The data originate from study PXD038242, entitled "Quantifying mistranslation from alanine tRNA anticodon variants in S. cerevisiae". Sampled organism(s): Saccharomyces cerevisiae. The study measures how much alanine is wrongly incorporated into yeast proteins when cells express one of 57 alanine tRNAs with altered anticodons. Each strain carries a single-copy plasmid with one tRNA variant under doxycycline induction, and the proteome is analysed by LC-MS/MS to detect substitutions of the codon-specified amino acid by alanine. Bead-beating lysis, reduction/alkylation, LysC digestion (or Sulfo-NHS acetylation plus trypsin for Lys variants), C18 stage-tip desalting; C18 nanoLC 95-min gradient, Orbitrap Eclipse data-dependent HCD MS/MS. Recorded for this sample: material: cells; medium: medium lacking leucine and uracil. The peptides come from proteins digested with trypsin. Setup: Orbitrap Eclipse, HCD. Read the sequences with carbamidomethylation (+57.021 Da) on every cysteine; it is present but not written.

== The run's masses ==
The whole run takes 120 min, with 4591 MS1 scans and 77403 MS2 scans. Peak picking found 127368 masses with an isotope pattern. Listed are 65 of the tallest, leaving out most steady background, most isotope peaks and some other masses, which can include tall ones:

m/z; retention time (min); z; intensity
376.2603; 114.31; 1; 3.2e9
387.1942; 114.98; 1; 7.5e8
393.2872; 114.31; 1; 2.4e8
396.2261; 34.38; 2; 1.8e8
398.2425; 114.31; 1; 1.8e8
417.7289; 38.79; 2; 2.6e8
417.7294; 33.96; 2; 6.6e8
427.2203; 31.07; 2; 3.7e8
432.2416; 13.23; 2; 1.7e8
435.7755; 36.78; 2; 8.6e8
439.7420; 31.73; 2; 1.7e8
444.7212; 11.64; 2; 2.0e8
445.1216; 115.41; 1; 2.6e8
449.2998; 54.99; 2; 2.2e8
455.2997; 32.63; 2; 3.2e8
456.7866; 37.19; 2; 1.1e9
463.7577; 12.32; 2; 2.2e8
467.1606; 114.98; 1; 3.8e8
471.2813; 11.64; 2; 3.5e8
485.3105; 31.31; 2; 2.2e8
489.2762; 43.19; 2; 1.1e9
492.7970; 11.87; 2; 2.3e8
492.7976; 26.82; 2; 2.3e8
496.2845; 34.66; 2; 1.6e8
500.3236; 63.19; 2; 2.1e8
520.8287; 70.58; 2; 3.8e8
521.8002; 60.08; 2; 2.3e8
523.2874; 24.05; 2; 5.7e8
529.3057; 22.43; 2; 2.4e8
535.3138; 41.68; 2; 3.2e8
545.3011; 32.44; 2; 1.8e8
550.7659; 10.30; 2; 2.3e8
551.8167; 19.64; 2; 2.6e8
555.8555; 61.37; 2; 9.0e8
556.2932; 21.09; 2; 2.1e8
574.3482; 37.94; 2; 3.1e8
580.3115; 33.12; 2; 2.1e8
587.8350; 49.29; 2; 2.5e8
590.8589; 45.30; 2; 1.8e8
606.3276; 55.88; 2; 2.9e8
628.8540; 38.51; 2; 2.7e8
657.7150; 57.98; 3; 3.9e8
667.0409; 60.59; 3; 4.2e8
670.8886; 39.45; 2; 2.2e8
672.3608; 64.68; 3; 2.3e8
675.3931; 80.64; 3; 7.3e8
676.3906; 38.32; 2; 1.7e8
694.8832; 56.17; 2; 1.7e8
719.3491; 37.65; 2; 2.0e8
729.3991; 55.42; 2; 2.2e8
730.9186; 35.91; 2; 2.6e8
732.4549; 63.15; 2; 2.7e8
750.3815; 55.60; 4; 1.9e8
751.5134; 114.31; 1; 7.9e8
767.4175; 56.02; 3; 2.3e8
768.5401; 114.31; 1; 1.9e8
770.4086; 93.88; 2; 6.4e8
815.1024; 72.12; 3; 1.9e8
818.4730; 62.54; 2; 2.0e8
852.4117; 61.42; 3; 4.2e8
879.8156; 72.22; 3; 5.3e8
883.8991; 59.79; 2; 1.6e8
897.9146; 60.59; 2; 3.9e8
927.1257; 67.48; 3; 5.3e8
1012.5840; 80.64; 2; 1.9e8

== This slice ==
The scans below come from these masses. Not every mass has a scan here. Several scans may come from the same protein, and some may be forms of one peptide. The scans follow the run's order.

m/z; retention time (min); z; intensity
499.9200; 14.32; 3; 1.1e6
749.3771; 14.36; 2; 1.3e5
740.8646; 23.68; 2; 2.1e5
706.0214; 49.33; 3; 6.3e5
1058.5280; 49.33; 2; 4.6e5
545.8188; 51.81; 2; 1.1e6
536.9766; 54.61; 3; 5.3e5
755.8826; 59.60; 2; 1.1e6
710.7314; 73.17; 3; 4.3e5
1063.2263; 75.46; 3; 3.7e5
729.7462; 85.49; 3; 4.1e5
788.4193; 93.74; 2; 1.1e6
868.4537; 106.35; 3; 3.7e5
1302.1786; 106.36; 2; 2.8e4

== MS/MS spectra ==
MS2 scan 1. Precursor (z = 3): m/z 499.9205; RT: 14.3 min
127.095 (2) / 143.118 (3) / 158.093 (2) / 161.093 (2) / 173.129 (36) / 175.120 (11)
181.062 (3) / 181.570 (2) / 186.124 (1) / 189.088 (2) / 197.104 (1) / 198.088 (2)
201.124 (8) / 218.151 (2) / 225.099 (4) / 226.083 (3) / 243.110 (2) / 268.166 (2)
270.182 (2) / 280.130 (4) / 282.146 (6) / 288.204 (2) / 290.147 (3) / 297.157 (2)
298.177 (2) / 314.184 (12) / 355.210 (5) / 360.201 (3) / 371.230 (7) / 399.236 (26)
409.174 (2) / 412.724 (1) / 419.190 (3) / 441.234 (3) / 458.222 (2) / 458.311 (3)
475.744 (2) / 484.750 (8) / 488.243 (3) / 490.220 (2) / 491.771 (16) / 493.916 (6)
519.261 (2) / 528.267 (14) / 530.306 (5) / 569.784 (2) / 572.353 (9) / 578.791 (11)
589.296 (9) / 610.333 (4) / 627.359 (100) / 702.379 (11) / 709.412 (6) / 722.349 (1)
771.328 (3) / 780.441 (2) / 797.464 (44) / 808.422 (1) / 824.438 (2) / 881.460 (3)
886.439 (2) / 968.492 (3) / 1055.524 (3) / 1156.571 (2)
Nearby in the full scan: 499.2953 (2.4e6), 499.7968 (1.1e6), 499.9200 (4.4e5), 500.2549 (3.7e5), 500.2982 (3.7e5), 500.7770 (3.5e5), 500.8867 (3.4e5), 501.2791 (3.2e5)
Possible identities: {"QNVTSSGDHNK[Acetyl]LR": "99%"}
Peak identities: imm K(ac) 143.118, y1-NH3 158.093, y1 175.120, b2-H2O 225.099, b2-NH3 226.083, b2 243.110, y2 288.204, a3 314.184, y5²⁺ 355.210, y6²⁺ 412.724, y7²⁺ 441.234, y3 458.311, y8-H2O²⁺ 475.744, y8²⁺ 484.750, p-H2O³⁺ 493.916, y9-H2O²⁺ 519.261, y9²⁺ 528.267, y10-H2O²⁺ 569.784, y4 572.353, y10²⁺ 578.791, y5 709.412, b8-H2O 771.328, y6 824.438, y7 881.460, y8 968.492, y9 1055.524, y10 1156.571

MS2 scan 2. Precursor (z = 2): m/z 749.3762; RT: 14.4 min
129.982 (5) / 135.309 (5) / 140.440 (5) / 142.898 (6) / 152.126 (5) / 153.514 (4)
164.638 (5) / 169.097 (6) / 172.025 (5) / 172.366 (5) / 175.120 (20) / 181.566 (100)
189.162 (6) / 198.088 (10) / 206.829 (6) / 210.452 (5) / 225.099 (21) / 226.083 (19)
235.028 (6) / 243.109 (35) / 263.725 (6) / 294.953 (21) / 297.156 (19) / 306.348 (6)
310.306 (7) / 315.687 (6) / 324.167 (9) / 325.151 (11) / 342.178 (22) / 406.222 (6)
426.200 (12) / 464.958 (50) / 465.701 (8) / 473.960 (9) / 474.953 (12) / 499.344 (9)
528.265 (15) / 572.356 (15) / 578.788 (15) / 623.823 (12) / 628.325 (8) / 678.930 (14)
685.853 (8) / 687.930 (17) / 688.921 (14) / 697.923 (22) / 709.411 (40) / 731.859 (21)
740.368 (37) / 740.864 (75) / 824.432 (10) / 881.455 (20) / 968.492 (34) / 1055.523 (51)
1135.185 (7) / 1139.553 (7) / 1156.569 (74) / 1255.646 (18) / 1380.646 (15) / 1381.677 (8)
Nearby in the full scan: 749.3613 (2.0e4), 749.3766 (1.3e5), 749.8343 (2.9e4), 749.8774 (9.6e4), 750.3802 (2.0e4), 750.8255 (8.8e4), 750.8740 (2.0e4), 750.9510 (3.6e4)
The same neutral mass as scan 1, in a different charge state and at about the same time. The peaks in common include that scan's y5, y6, y7, y8, y9, y9²⁺, y10 and y10²⁺.
Possible identities: {"QNVTSSGDHNK[Acetyl]LR": "99%"}
Peak identities: y1 175.120, b2-H2O 225.099, b2-NH3 226.083, b2 243.109, b3-H2O 324.167, b3-NH3 325.151, b3 342.178, b4-NH3 426.200, y9²⁺ 528.265, y4 572.356, y10²⁺ 578.788, y11²⁺ 628.325, y5 709.411, p-H2O²⁺ 740.368, p-NH3²⁺ 740.864, y6 824.432, y7 881.455, y8 968.492, y9 1055.523, y10-NH3 1139.553, y10 1156.569, y11 1255.646

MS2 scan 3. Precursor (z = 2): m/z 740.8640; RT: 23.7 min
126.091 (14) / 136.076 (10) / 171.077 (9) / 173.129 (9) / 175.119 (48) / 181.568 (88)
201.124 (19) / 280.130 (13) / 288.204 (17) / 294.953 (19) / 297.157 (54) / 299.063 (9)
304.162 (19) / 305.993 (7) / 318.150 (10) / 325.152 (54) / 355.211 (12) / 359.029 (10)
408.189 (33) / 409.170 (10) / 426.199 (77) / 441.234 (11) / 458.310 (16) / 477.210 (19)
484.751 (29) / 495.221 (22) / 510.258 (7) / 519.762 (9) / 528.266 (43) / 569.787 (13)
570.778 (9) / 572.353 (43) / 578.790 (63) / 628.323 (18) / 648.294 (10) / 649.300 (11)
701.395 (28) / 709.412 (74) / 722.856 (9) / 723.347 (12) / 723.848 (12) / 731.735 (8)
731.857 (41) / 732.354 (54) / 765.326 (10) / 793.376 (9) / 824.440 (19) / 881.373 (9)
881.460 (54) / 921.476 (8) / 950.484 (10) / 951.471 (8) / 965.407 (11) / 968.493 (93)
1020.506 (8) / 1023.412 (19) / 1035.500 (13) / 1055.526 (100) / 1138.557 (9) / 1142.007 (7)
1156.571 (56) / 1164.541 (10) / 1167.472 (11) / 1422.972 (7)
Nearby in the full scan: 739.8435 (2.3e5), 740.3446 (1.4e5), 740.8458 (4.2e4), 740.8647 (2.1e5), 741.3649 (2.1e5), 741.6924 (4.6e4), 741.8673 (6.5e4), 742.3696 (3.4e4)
Compared with scan 2, the neutral mass is about 17.02 Da lighter. Recurring here: that scan's y6, y7, y8, y9, y9²⁺, y10, y10²⁺ and y11²⁺. Shifted by that mass: scan 2's b3 to 325.152.
Possible identities: {"[Gln->pyro-Glu]-QNVTSSGDHNK[Acetyl]LR": "99%"}
Peak identities: imm K(ac)-NH3 126.091, int. VT-CO 173.129, y1 175.119, int. VT 201.124, y2 288.204, a3 297.157, b3 325.152, b4-H2O 408.189, b4-NH3 409.170, b4 426.199, y7²⁺ 441.234, y3 458.310, y8²⁺ 484.751, b5-H2O 495.221, y9²⁺ 528.266, y10-H2O²⁺ 569.787, y4 572.353, y10²⁺ 578.790, y11²⁺ 628.323, y5 709.412, p-H2O²⁺ 731.857, p-NH3²⁺ 732.354, y6 824.440, y7 881.460, y8-H2O 950.484, y8-NH3 951.471, y8 968.493, b10 1023.412, y9 1055.526, y10-H2O 1138.557, y10 1156.571

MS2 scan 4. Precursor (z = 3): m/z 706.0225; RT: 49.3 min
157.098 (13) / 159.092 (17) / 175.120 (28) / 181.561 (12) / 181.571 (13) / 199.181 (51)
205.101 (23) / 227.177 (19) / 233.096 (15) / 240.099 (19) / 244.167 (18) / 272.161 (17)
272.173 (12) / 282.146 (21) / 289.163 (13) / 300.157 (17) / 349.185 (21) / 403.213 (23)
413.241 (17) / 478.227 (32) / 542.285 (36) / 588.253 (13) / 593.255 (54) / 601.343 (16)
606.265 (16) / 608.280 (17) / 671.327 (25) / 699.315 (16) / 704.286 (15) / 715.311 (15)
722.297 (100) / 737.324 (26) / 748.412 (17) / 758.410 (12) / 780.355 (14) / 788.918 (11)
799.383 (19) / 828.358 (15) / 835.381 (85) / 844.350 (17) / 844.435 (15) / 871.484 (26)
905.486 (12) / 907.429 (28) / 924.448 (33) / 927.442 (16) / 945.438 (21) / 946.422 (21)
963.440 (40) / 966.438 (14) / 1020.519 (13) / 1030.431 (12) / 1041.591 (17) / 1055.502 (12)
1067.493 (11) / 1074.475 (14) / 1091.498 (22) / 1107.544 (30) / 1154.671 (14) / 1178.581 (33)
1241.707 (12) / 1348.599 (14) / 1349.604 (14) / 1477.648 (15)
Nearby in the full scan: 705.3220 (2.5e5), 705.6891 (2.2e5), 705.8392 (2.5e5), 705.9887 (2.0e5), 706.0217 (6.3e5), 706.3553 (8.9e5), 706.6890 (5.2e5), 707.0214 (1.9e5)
Possible identities: {"IIPTTLEEQQQLEDESSR": "99%"}
Peak identities: y1 175.120, a2 199.181, b2 227.177, int. PTT-H2O 282.146, int. PTT 300.157, y3 349.185, int. IPTT 413.241, y4 478.227, int. PTTLE 542.285, y5 593.255, int. PTTLEE 671.327, y6-H2O 704.286, y6 722.297, y7 835.381, y16²⁺ 945.438, y8-NH3 946.422, y8 963.440, y9-NH3 1074.475, y9 1091.498, y11 1348.599, y11 isotope 1349.604, y12 1477.648

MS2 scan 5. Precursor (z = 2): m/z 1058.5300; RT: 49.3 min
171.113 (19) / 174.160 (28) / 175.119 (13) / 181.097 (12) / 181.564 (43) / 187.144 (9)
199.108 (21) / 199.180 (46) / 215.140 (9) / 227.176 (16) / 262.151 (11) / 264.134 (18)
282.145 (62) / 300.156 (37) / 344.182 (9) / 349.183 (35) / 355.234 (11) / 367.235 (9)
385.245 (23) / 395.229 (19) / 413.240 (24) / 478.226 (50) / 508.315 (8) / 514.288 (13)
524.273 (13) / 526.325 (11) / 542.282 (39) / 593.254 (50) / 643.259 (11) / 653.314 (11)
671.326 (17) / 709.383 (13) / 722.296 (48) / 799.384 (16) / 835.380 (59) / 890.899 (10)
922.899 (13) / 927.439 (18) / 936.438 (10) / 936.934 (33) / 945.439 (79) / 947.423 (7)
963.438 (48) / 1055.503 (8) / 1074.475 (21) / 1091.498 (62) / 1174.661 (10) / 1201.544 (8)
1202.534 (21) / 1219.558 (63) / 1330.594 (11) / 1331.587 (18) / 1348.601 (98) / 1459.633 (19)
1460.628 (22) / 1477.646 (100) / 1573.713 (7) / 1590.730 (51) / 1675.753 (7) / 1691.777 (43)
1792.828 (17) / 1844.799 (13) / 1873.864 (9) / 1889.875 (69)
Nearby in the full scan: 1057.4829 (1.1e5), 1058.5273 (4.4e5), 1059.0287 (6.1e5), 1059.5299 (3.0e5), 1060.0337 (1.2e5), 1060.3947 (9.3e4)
Same neutral mass as scan 4, at another charge and at about the same time. Shared peaks include that scan's y5, y6, y7, y8, y9, y11, y12 and y16²⁺.
Possible identities: {"IIPTTLEEQQQLEDESSR": "99%"}
Peak identities: int. PT-CO 171.113, y1 175.119, int. PT-H2O 181.097, int. TL-CO 187.144, int. PT 199.108, a2 199.180, int. TL 215.140, b2 227.176, y2 262.151, int. PTT-H2O 282.145, int. PTT 300.156, int. TLE 344.182, y3 349.183, int. IPTT 413.240, y4 478.226, b5-H2O 508.315, b5 526.325, int. PTTLE 542.282, y5 593.254, int. PTTLEE 671.326, y6 722.296, y7 835.380, y16-H2O²⁺ 936.438, y16-NH3²⁺ 936.934, y16²⁺ 945.439, y8 963.438, y9-NH3 1074.475, y9 1091.498, y10-H2O 1201.544, y10-NH3 1202.534, y10 1219.558, y11-H2O 1330.594, y11-H2O isotope 1331.587, y11 1348.601, y12-H2O 1459.633, y12-NH3 1460.628, y12 1477.646, y13-NH3 1573.713, y13 1590.730, y14 1691.777, y15 1792.828, y16 1889.875

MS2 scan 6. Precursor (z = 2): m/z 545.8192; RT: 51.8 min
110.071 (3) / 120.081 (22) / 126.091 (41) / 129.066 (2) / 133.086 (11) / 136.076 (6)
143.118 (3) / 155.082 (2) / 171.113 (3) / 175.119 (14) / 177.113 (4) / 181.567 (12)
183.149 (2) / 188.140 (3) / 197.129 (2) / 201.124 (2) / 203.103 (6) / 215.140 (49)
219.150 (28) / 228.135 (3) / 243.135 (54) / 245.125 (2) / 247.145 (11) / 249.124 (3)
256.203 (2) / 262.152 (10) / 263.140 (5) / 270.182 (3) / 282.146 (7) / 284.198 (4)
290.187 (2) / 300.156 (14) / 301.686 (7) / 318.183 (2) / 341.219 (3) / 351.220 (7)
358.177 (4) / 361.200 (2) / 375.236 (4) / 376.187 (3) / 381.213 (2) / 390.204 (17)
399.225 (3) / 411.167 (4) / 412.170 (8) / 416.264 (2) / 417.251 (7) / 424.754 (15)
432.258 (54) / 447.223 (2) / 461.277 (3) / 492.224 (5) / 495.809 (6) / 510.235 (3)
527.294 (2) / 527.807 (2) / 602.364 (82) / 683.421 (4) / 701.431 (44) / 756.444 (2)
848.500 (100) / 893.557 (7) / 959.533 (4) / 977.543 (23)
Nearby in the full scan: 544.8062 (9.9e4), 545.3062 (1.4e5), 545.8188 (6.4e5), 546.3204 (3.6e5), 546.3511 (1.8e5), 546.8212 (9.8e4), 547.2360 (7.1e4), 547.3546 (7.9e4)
Possible identities: {"LEFVK[Acetyl]GISR": "99%"}
Peak identities: imm F 120.081, imm K(ac)-NH3 126.091, imm K(ac) 143.118, int. GI 171.113, y1 175.119, int. IS 201.124, a2 215.140, int. FV-CO 219.150, int. K[Acetyl]G 228.135, b2 243.135, y2-NH3 245.125, int. FV 247.145, y2 262.152, int. VK[Acetyl] 270.182, y5²⁺ 301.686, int. K[Acetyl]GI 341.219, y6²⁺ 351.220, int. EFV-H2O 358.177, y3 375.236, int. EFV 376.187, b3 390.204, int. FVK[Acetyl] 417.251, y7²⁺ 424.754, y4 432.258, y5 602.364, y6-H2O 683.421, y6 701.431, y7 848.500, y8-H2O 959.533, y8 977.543

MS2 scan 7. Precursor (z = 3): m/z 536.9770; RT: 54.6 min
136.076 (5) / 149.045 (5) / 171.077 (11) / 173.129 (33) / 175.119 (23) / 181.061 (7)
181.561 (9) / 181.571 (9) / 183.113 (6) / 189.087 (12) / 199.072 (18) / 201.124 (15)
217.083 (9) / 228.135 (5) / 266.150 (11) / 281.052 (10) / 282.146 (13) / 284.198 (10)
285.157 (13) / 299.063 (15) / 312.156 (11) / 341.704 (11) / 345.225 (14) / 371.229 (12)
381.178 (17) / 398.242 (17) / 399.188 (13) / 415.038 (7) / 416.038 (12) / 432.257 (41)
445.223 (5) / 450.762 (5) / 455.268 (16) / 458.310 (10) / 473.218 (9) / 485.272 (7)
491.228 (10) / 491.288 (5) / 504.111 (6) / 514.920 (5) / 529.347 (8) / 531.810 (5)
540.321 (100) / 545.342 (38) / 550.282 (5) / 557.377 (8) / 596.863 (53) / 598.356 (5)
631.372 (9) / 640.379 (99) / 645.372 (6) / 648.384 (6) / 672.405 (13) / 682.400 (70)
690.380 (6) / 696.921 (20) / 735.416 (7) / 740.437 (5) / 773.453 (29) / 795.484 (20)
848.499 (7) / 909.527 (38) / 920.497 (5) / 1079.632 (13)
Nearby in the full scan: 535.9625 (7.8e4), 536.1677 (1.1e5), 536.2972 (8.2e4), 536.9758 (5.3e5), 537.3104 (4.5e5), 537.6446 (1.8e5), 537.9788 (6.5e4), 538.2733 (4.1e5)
Possible identities: {"ESLSLK[Acetyl]NIHISK[Acetyl]R": "90%"}
Peak identities: int. SL-CO 173.129, y1 175.119, int. SL-H2O 183.113, a2 189.087, b2-H2O 199.072, int. SL 201.124, b2 217.083, int. NI 228.135, int. LK[Acetyl] 284.198, int. K[Acetyl]N 285.157, b3-H2O 312.156, y5²⁺ 341.704, y2 345.225, int. SLK[Acetyl] 371.229, y6²⁺ 398.242, b4-H2O 399.188, y3 432.257, y7²⁺ 455.268, int. SLK[Acetyl]N 485.272, y8-NH3²⁺ 531.810, y8²⁺ 540.321, y4 545.342, y9²⁺ 596.863, y10-H2O²⁺ 631.372, y10²⁺ 640.379, y5 682.400, y11²⁺ 696.921, y12²⁺ 740.437, y6 795.484, y7 909.527, y8 1079.632

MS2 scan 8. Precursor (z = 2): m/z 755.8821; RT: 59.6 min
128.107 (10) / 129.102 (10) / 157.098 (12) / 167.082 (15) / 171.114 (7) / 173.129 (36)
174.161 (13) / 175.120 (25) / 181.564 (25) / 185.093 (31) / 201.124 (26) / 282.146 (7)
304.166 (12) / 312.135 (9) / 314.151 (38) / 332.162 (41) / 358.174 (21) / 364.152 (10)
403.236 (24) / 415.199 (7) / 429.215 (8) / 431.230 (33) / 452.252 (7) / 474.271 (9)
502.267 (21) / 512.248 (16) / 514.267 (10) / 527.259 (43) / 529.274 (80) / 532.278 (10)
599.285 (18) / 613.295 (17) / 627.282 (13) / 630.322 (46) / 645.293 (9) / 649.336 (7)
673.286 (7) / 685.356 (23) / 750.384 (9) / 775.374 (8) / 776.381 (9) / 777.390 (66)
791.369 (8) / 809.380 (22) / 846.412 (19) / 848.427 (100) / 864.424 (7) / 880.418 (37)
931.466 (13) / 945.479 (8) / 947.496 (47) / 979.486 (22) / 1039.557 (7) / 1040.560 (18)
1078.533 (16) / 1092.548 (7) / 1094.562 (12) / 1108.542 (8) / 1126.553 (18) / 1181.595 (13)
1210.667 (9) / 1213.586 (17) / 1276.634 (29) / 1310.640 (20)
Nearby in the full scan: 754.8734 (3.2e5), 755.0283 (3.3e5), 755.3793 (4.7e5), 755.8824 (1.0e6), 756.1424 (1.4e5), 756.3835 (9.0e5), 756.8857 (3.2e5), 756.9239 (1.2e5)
Possible identities: {"VTPSFVAFTQEER": "75%"}
Peak identities: a2 173.129, y1 175.120, b2 201.124, int. PSF-H2O 314.151, int. PSF 332.162, y3-H2O 415.199, int. PSFV 431.230, int. PSFVA 502.267, b5-H2O 514.267, b5 532.278, int. PSFVAF 649.336, y6-H2O 791.369, y6 809.380, y7 880.418, y8 979.486, y9-H2O 1108.542, y9 1126.553, y10 1213.586, y11 1310.640

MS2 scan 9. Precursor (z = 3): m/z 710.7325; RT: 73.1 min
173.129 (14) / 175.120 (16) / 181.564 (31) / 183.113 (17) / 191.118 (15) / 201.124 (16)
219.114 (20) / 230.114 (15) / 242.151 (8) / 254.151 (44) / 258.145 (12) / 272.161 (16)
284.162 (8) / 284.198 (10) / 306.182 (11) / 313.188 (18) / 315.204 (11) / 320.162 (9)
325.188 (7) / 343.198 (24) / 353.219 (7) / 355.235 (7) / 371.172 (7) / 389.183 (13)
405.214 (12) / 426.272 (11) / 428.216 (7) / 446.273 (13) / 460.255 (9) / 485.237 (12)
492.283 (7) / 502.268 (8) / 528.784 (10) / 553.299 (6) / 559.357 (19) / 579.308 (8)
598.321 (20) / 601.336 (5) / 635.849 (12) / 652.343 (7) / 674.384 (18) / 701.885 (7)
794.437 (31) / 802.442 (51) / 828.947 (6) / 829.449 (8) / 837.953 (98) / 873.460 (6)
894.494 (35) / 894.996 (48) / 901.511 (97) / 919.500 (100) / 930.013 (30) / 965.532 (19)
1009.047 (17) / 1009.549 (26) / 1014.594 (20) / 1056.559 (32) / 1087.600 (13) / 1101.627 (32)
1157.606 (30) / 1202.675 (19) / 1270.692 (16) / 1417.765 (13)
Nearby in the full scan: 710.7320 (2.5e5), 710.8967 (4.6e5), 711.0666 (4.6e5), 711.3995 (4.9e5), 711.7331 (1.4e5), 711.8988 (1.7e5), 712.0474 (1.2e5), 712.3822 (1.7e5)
Possible identities: {"LSAALSK[Acetyl]FLTHPK[Acetyl]YLNSR": "90%"}
Peak identities: a2 173.129, y1 175.120, b2-H2O 183.113, b2 201.124, int. SAA 230.114, b3-H2O 254.151, int. SK[Acetyl] 258.145, b3 272.161, a4 315.204, b4-H2O 325.188, b4 343.198, int. SK[Acetyl]F 405.214, y7²⁺ 460.255, y8²⁺ 528.784, y9²⁺ 579.308, y10²⁺ 635.849, y5 652.343, y12²⁺ 794.437, y13-H2O²⁺ 828.947, y13-H2O²⁺ isotope 829.449, y13²⁺ 837.953, y14²⁺ 894.494, y14²⁺ isotope 894.996, y7 919.500, y15²⁺ 930.013, y16²⁺ 965.532, y17²⁺ 1009.047, y17²⁺ isotope 1009.549, y8 1056.559, y9 1157.606, y10 1270.692, y11 1417.765

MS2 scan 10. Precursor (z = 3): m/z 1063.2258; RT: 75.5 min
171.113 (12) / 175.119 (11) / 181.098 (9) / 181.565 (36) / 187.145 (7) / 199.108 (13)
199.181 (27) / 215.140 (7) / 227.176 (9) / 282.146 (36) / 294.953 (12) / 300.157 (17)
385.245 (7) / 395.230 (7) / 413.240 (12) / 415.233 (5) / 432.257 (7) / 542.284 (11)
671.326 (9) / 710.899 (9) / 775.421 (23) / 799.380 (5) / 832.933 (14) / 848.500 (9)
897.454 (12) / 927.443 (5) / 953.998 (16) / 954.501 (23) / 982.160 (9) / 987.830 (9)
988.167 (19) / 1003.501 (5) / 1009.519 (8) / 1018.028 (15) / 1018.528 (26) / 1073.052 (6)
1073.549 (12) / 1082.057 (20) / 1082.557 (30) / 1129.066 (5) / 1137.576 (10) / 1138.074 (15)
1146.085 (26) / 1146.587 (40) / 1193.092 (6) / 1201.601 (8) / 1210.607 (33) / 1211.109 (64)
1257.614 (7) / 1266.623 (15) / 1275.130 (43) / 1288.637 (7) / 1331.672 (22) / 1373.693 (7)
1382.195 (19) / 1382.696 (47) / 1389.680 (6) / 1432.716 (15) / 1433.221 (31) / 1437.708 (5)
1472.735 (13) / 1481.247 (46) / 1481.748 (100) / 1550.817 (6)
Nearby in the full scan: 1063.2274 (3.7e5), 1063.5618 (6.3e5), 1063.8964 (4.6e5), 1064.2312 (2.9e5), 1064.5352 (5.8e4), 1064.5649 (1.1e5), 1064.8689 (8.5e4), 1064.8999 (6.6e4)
Compared with scan 6, this peptide measures about 2097.03 Da heavier. The peaks in common include that scan's y1, y4 and y7.
Possible identities: {"IIPTTLEEQQQLEDESSRLEFVK[Acetyl]GISR": "99%"}
Peak identities: int. GI 171.113, y1 175.119, int. PT-H2O 181.098, int. TL-CO 187.145, int. PT 199.108, a2 199.181, int. TL 215.140, b2 227.176, int. PTT-H2O 282.146, int. PTT 300.157, int. IPTT 413.240, y4-NH3 415.233, y4 432.257, int. PTTLE 542.284, int. PTTLEE 671.326, y12²⁺ 710.899, y13²⁺ 775.421, y14²⁺ 832.933, y7 848.500, y15²⁺ 897.454, y16²⁺ 953.998, y16²⁺ isotope 954.501, y25³⁺ 987.830, y25³⁺ isotope 988.167, y17-NH3²⁺ 1009.519, y17²⁺ 1018.028, y17²⁺ isotope 1018.528, y18-H2O²⁺ 1073.052, y18-NH3²⁺ 1073.549, y18²⁺ 1082.057, y18²⁺ isotope 1082.557, y19-NH3²⁺ 1137.576, y19-NH3²⁺ isotope 1138.074, y19²⁺ 1146.085, y19²⁺ isotope 1146.587, y20-H2O²⁺ 1201.601, y20²⁺ 1210.607, y20²⁺ isotope 1211.109, y21-NH3²⁺ 1266.623, y21²⁺ 1275.130, y22²⁺ 1331.672, y23-NH3²⁺ 1373.693, y23²⁺ 1382.195, y23²⁺ isotope 1382.696, y24²⁺ 1432.716, y24²⁺ isotope 1433.221, y25-NH3²⁺ 1472.735, y25²⁺ 1481.247, y25²⁺ isotope 1481.748

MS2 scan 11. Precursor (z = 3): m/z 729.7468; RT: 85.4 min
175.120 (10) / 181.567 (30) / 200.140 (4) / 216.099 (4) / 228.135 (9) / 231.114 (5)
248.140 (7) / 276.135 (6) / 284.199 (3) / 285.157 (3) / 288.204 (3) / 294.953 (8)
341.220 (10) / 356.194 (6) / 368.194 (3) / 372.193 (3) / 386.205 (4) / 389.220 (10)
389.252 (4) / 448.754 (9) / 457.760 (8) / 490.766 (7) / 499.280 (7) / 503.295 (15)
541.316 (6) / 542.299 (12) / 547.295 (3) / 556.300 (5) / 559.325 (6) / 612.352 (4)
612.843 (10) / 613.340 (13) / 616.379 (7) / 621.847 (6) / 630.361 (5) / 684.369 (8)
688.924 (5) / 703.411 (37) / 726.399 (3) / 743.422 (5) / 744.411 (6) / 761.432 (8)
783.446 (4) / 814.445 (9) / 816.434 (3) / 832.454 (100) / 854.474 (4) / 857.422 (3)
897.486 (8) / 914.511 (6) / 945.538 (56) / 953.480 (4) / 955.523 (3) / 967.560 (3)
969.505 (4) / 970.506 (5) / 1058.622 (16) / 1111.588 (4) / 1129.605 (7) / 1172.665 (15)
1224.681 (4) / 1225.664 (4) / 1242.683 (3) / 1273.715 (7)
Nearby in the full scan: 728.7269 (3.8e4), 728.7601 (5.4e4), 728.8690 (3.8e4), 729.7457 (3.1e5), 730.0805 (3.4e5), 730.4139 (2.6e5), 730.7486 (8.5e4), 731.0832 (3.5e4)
Possible identities: {"QFLK[Acetyl]ANK[Acetyl]TNLIESLNTIR": "90%"}
Peak identities: y1 175.120, int. NL-CO 200.140, int. TN 216.099, int. NL 228.135, a2 248.140, b2 276.135, int. LK[Acetyl] 284.199, int. NK[Acetyl] 285.157, y2 288.204, int. NLI 341.220, int. K[Acetyl]AN 356.194, int. NK[Acetyl]T-H2O 368.194, b3-NH3 372.193, int. NK[Acetyl]T 386.205, b3 389.220, y3 389.252, b7-H2O²⁺ 448.754, b7²⁺ 457.760, b8-H2O²⁺ 499.280, y4 503.295, b4-H2O 541.316, b4-NH3 542.299, b9-H2O²⁺ 556.300, b4 559.325, b5-H2O 612.352, b10-H2O²⁺ 612.843, b5-NH3 613.340, y5 616.379, b10²⁺ 621.847, b5 630.361, y6 703.411, b6-H2O 726.399, b6 744.411, y7-H2O 814.445, y7 832.454, b7-NH3 897.486, b7 914.511, y8 945.538, y9 1058.622, b9-H2O 1111.588, b9 1129.605, y10 1172.665, b10-H2O 1224.681, b10-NH3 1225.664, b10 1242.683, y11 1273.715

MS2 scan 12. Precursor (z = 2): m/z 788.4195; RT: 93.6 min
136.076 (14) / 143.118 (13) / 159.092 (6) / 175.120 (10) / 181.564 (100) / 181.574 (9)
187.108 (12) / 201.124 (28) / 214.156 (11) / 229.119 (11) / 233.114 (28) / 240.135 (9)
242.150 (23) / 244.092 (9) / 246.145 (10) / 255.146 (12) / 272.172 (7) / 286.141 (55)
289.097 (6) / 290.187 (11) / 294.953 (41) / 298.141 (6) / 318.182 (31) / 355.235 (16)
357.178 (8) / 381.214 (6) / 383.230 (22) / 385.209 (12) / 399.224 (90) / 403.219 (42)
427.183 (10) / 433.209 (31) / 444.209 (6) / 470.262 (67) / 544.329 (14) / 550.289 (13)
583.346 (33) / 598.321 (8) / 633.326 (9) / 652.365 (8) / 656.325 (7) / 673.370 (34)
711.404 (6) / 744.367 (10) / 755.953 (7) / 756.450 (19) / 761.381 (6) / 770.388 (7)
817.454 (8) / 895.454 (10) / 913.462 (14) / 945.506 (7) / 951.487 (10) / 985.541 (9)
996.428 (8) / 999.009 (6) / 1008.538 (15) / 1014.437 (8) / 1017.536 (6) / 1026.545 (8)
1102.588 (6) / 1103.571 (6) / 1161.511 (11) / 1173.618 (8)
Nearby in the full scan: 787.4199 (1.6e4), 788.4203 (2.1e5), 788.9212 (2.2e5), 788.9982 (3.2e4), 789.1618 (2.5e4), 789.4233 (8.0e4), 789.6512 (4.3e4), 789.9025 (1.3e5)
Possible identities: {"DIK[Acetyl]ALQDSLFK[Acetyl]DV": "90%"}
Peak identities: imm K(ac) 143.118, a2 201.124, b2 229.119, y2 233.114, int. IK[Acetyl]A 355.235, int. LQD 357.178, b3-H2O 381.214, y3-H2O 385.209, b3 399.224, y3 403.219, int. FK[Acetyl]D 433.209, int. LQDS 444.209, b4 470.262, y4 550.289, b5 583.346, b6 711.404, b8-H2O 895.454, b8 913.462, b9-H2O 1008.538, b9 1026.545, b10 1173.618

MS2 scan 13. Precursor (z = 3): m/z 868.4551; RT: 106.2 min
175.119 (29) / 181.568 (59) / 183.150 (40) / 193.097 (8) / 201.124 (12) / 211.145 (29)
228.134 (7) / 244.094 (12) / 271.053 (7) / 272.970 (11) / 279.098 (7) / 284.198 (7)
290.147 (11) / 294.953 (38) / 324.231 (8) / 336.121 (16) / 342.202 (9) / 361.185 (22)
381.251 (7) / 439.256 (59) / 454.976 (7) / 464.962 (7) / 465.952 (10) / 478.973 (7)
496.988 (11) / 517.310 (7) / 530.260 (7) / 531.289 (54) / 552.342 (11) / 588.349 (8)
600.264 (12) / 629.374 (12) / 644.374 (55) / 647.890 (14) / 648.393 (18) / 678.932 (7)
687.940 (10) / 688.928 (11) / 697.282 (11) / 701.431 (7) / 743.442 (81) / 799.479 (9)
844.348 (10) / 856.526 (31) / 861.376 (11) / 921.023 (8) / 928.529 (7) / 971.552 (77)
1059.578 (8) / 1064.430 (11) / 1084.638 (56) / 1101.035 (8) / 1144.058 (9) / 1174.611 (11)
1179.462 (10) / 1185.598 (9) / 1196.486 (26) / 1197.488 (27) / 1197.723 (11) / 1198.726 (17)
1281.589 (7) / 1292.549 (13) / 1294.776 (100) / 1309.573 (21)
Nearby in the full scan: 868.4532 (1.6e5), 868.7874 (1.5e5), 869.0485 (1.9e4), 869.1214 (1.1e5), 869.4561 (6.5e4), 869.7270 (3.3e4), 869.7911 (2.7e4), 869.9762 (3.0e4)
Possible identities: {"INENENFGYDIPLLDIVLK[Acetyl]ADR": "99%"}
Peak identities: y1 175.119, int. IP-CO 183.150, int. IP 211.145, b2 228.134, int. NE 244.094, int. YD 279.098, int. LK[Acetyl] 284.198, y2 290.147, int. IPL 324.231, int. GYD 336.121, int. LLD 342.202, y3 361.185, int. DIPL 439.256, y4 531.289, int. PLLDI 552.342, b5 600.264, y5 644.374, y11²⁺ 647.890, y11²⁺ isotope 648.393, b6-NH3 697.282, y6 743.442, b7-NH3 844.348, y7 856.526, b7 861.376, y8 971.552, b9-NH3 1064.430, y9 1084.638, b10-NH3 1179.462, b10 1196.486, b10 isotope 1197.488, y10 1197.723, b11-NH3 1292.549, y11 1294.776, b11 1309.573

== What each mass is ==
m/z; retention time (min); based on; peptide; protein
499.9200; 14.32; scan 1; QNVTSSGDHNK[Acetyl]LR; NUP188
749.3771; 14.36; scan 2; QNVTSSGDHNK[Acetyl]LR; NUP188
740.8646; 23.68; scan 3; [Gln->pyro-Glu]-QNVTSSGDHNK[Acetyl]LR; NUP188
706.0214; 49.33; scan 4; IIPTTLEEQQQLEDESSR; NUP188
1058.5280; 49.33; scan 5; IIPTTLEEQQQLEDESSR; NUP188
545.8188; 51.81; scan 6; LEFVK[Acetyl]GISR; NUP188
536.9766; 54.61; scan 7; ESLSLK[Acetyl]NIHISK[Acetyl]R; NUP188
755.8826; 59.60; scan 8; VTPSFVAFTQEER (uncertain); -
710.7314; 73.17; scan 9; LSAALSK[Acetyl]FLTHPK[Acetyl]YLNSR; NUP188
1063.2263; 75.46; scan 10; IIPTTLEEQQQLEDESSRLEFVK[Acetyl]GISR; NUP188
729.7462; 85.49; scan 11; QFLK[Acetyl]ANK[Acetyl]TNLIESLNTIR; NUP188
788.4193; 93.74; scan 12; DIK[Acetyl]ALQDSLFK[Acetyl]DV; NUP188
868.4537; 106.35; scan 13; INENENFGYDIPLLDIVLK[Acetyl]ADR; NUP188
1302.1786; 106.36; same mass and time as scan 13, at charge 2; INENENFGYDIPLLDIVLK[Acetyl]ADR; NUP188

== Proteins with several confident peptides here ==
- Scans 1, 2, 3, 4, 5, 6, 7, 9, 10, 11, 12 and 13: 9 peptides of Nucleoporin NUP188 (NUP188, P52593). These scans cover residues 42-72, 721-733, 1150-1171 and 1598-1655 of its 1655 residues.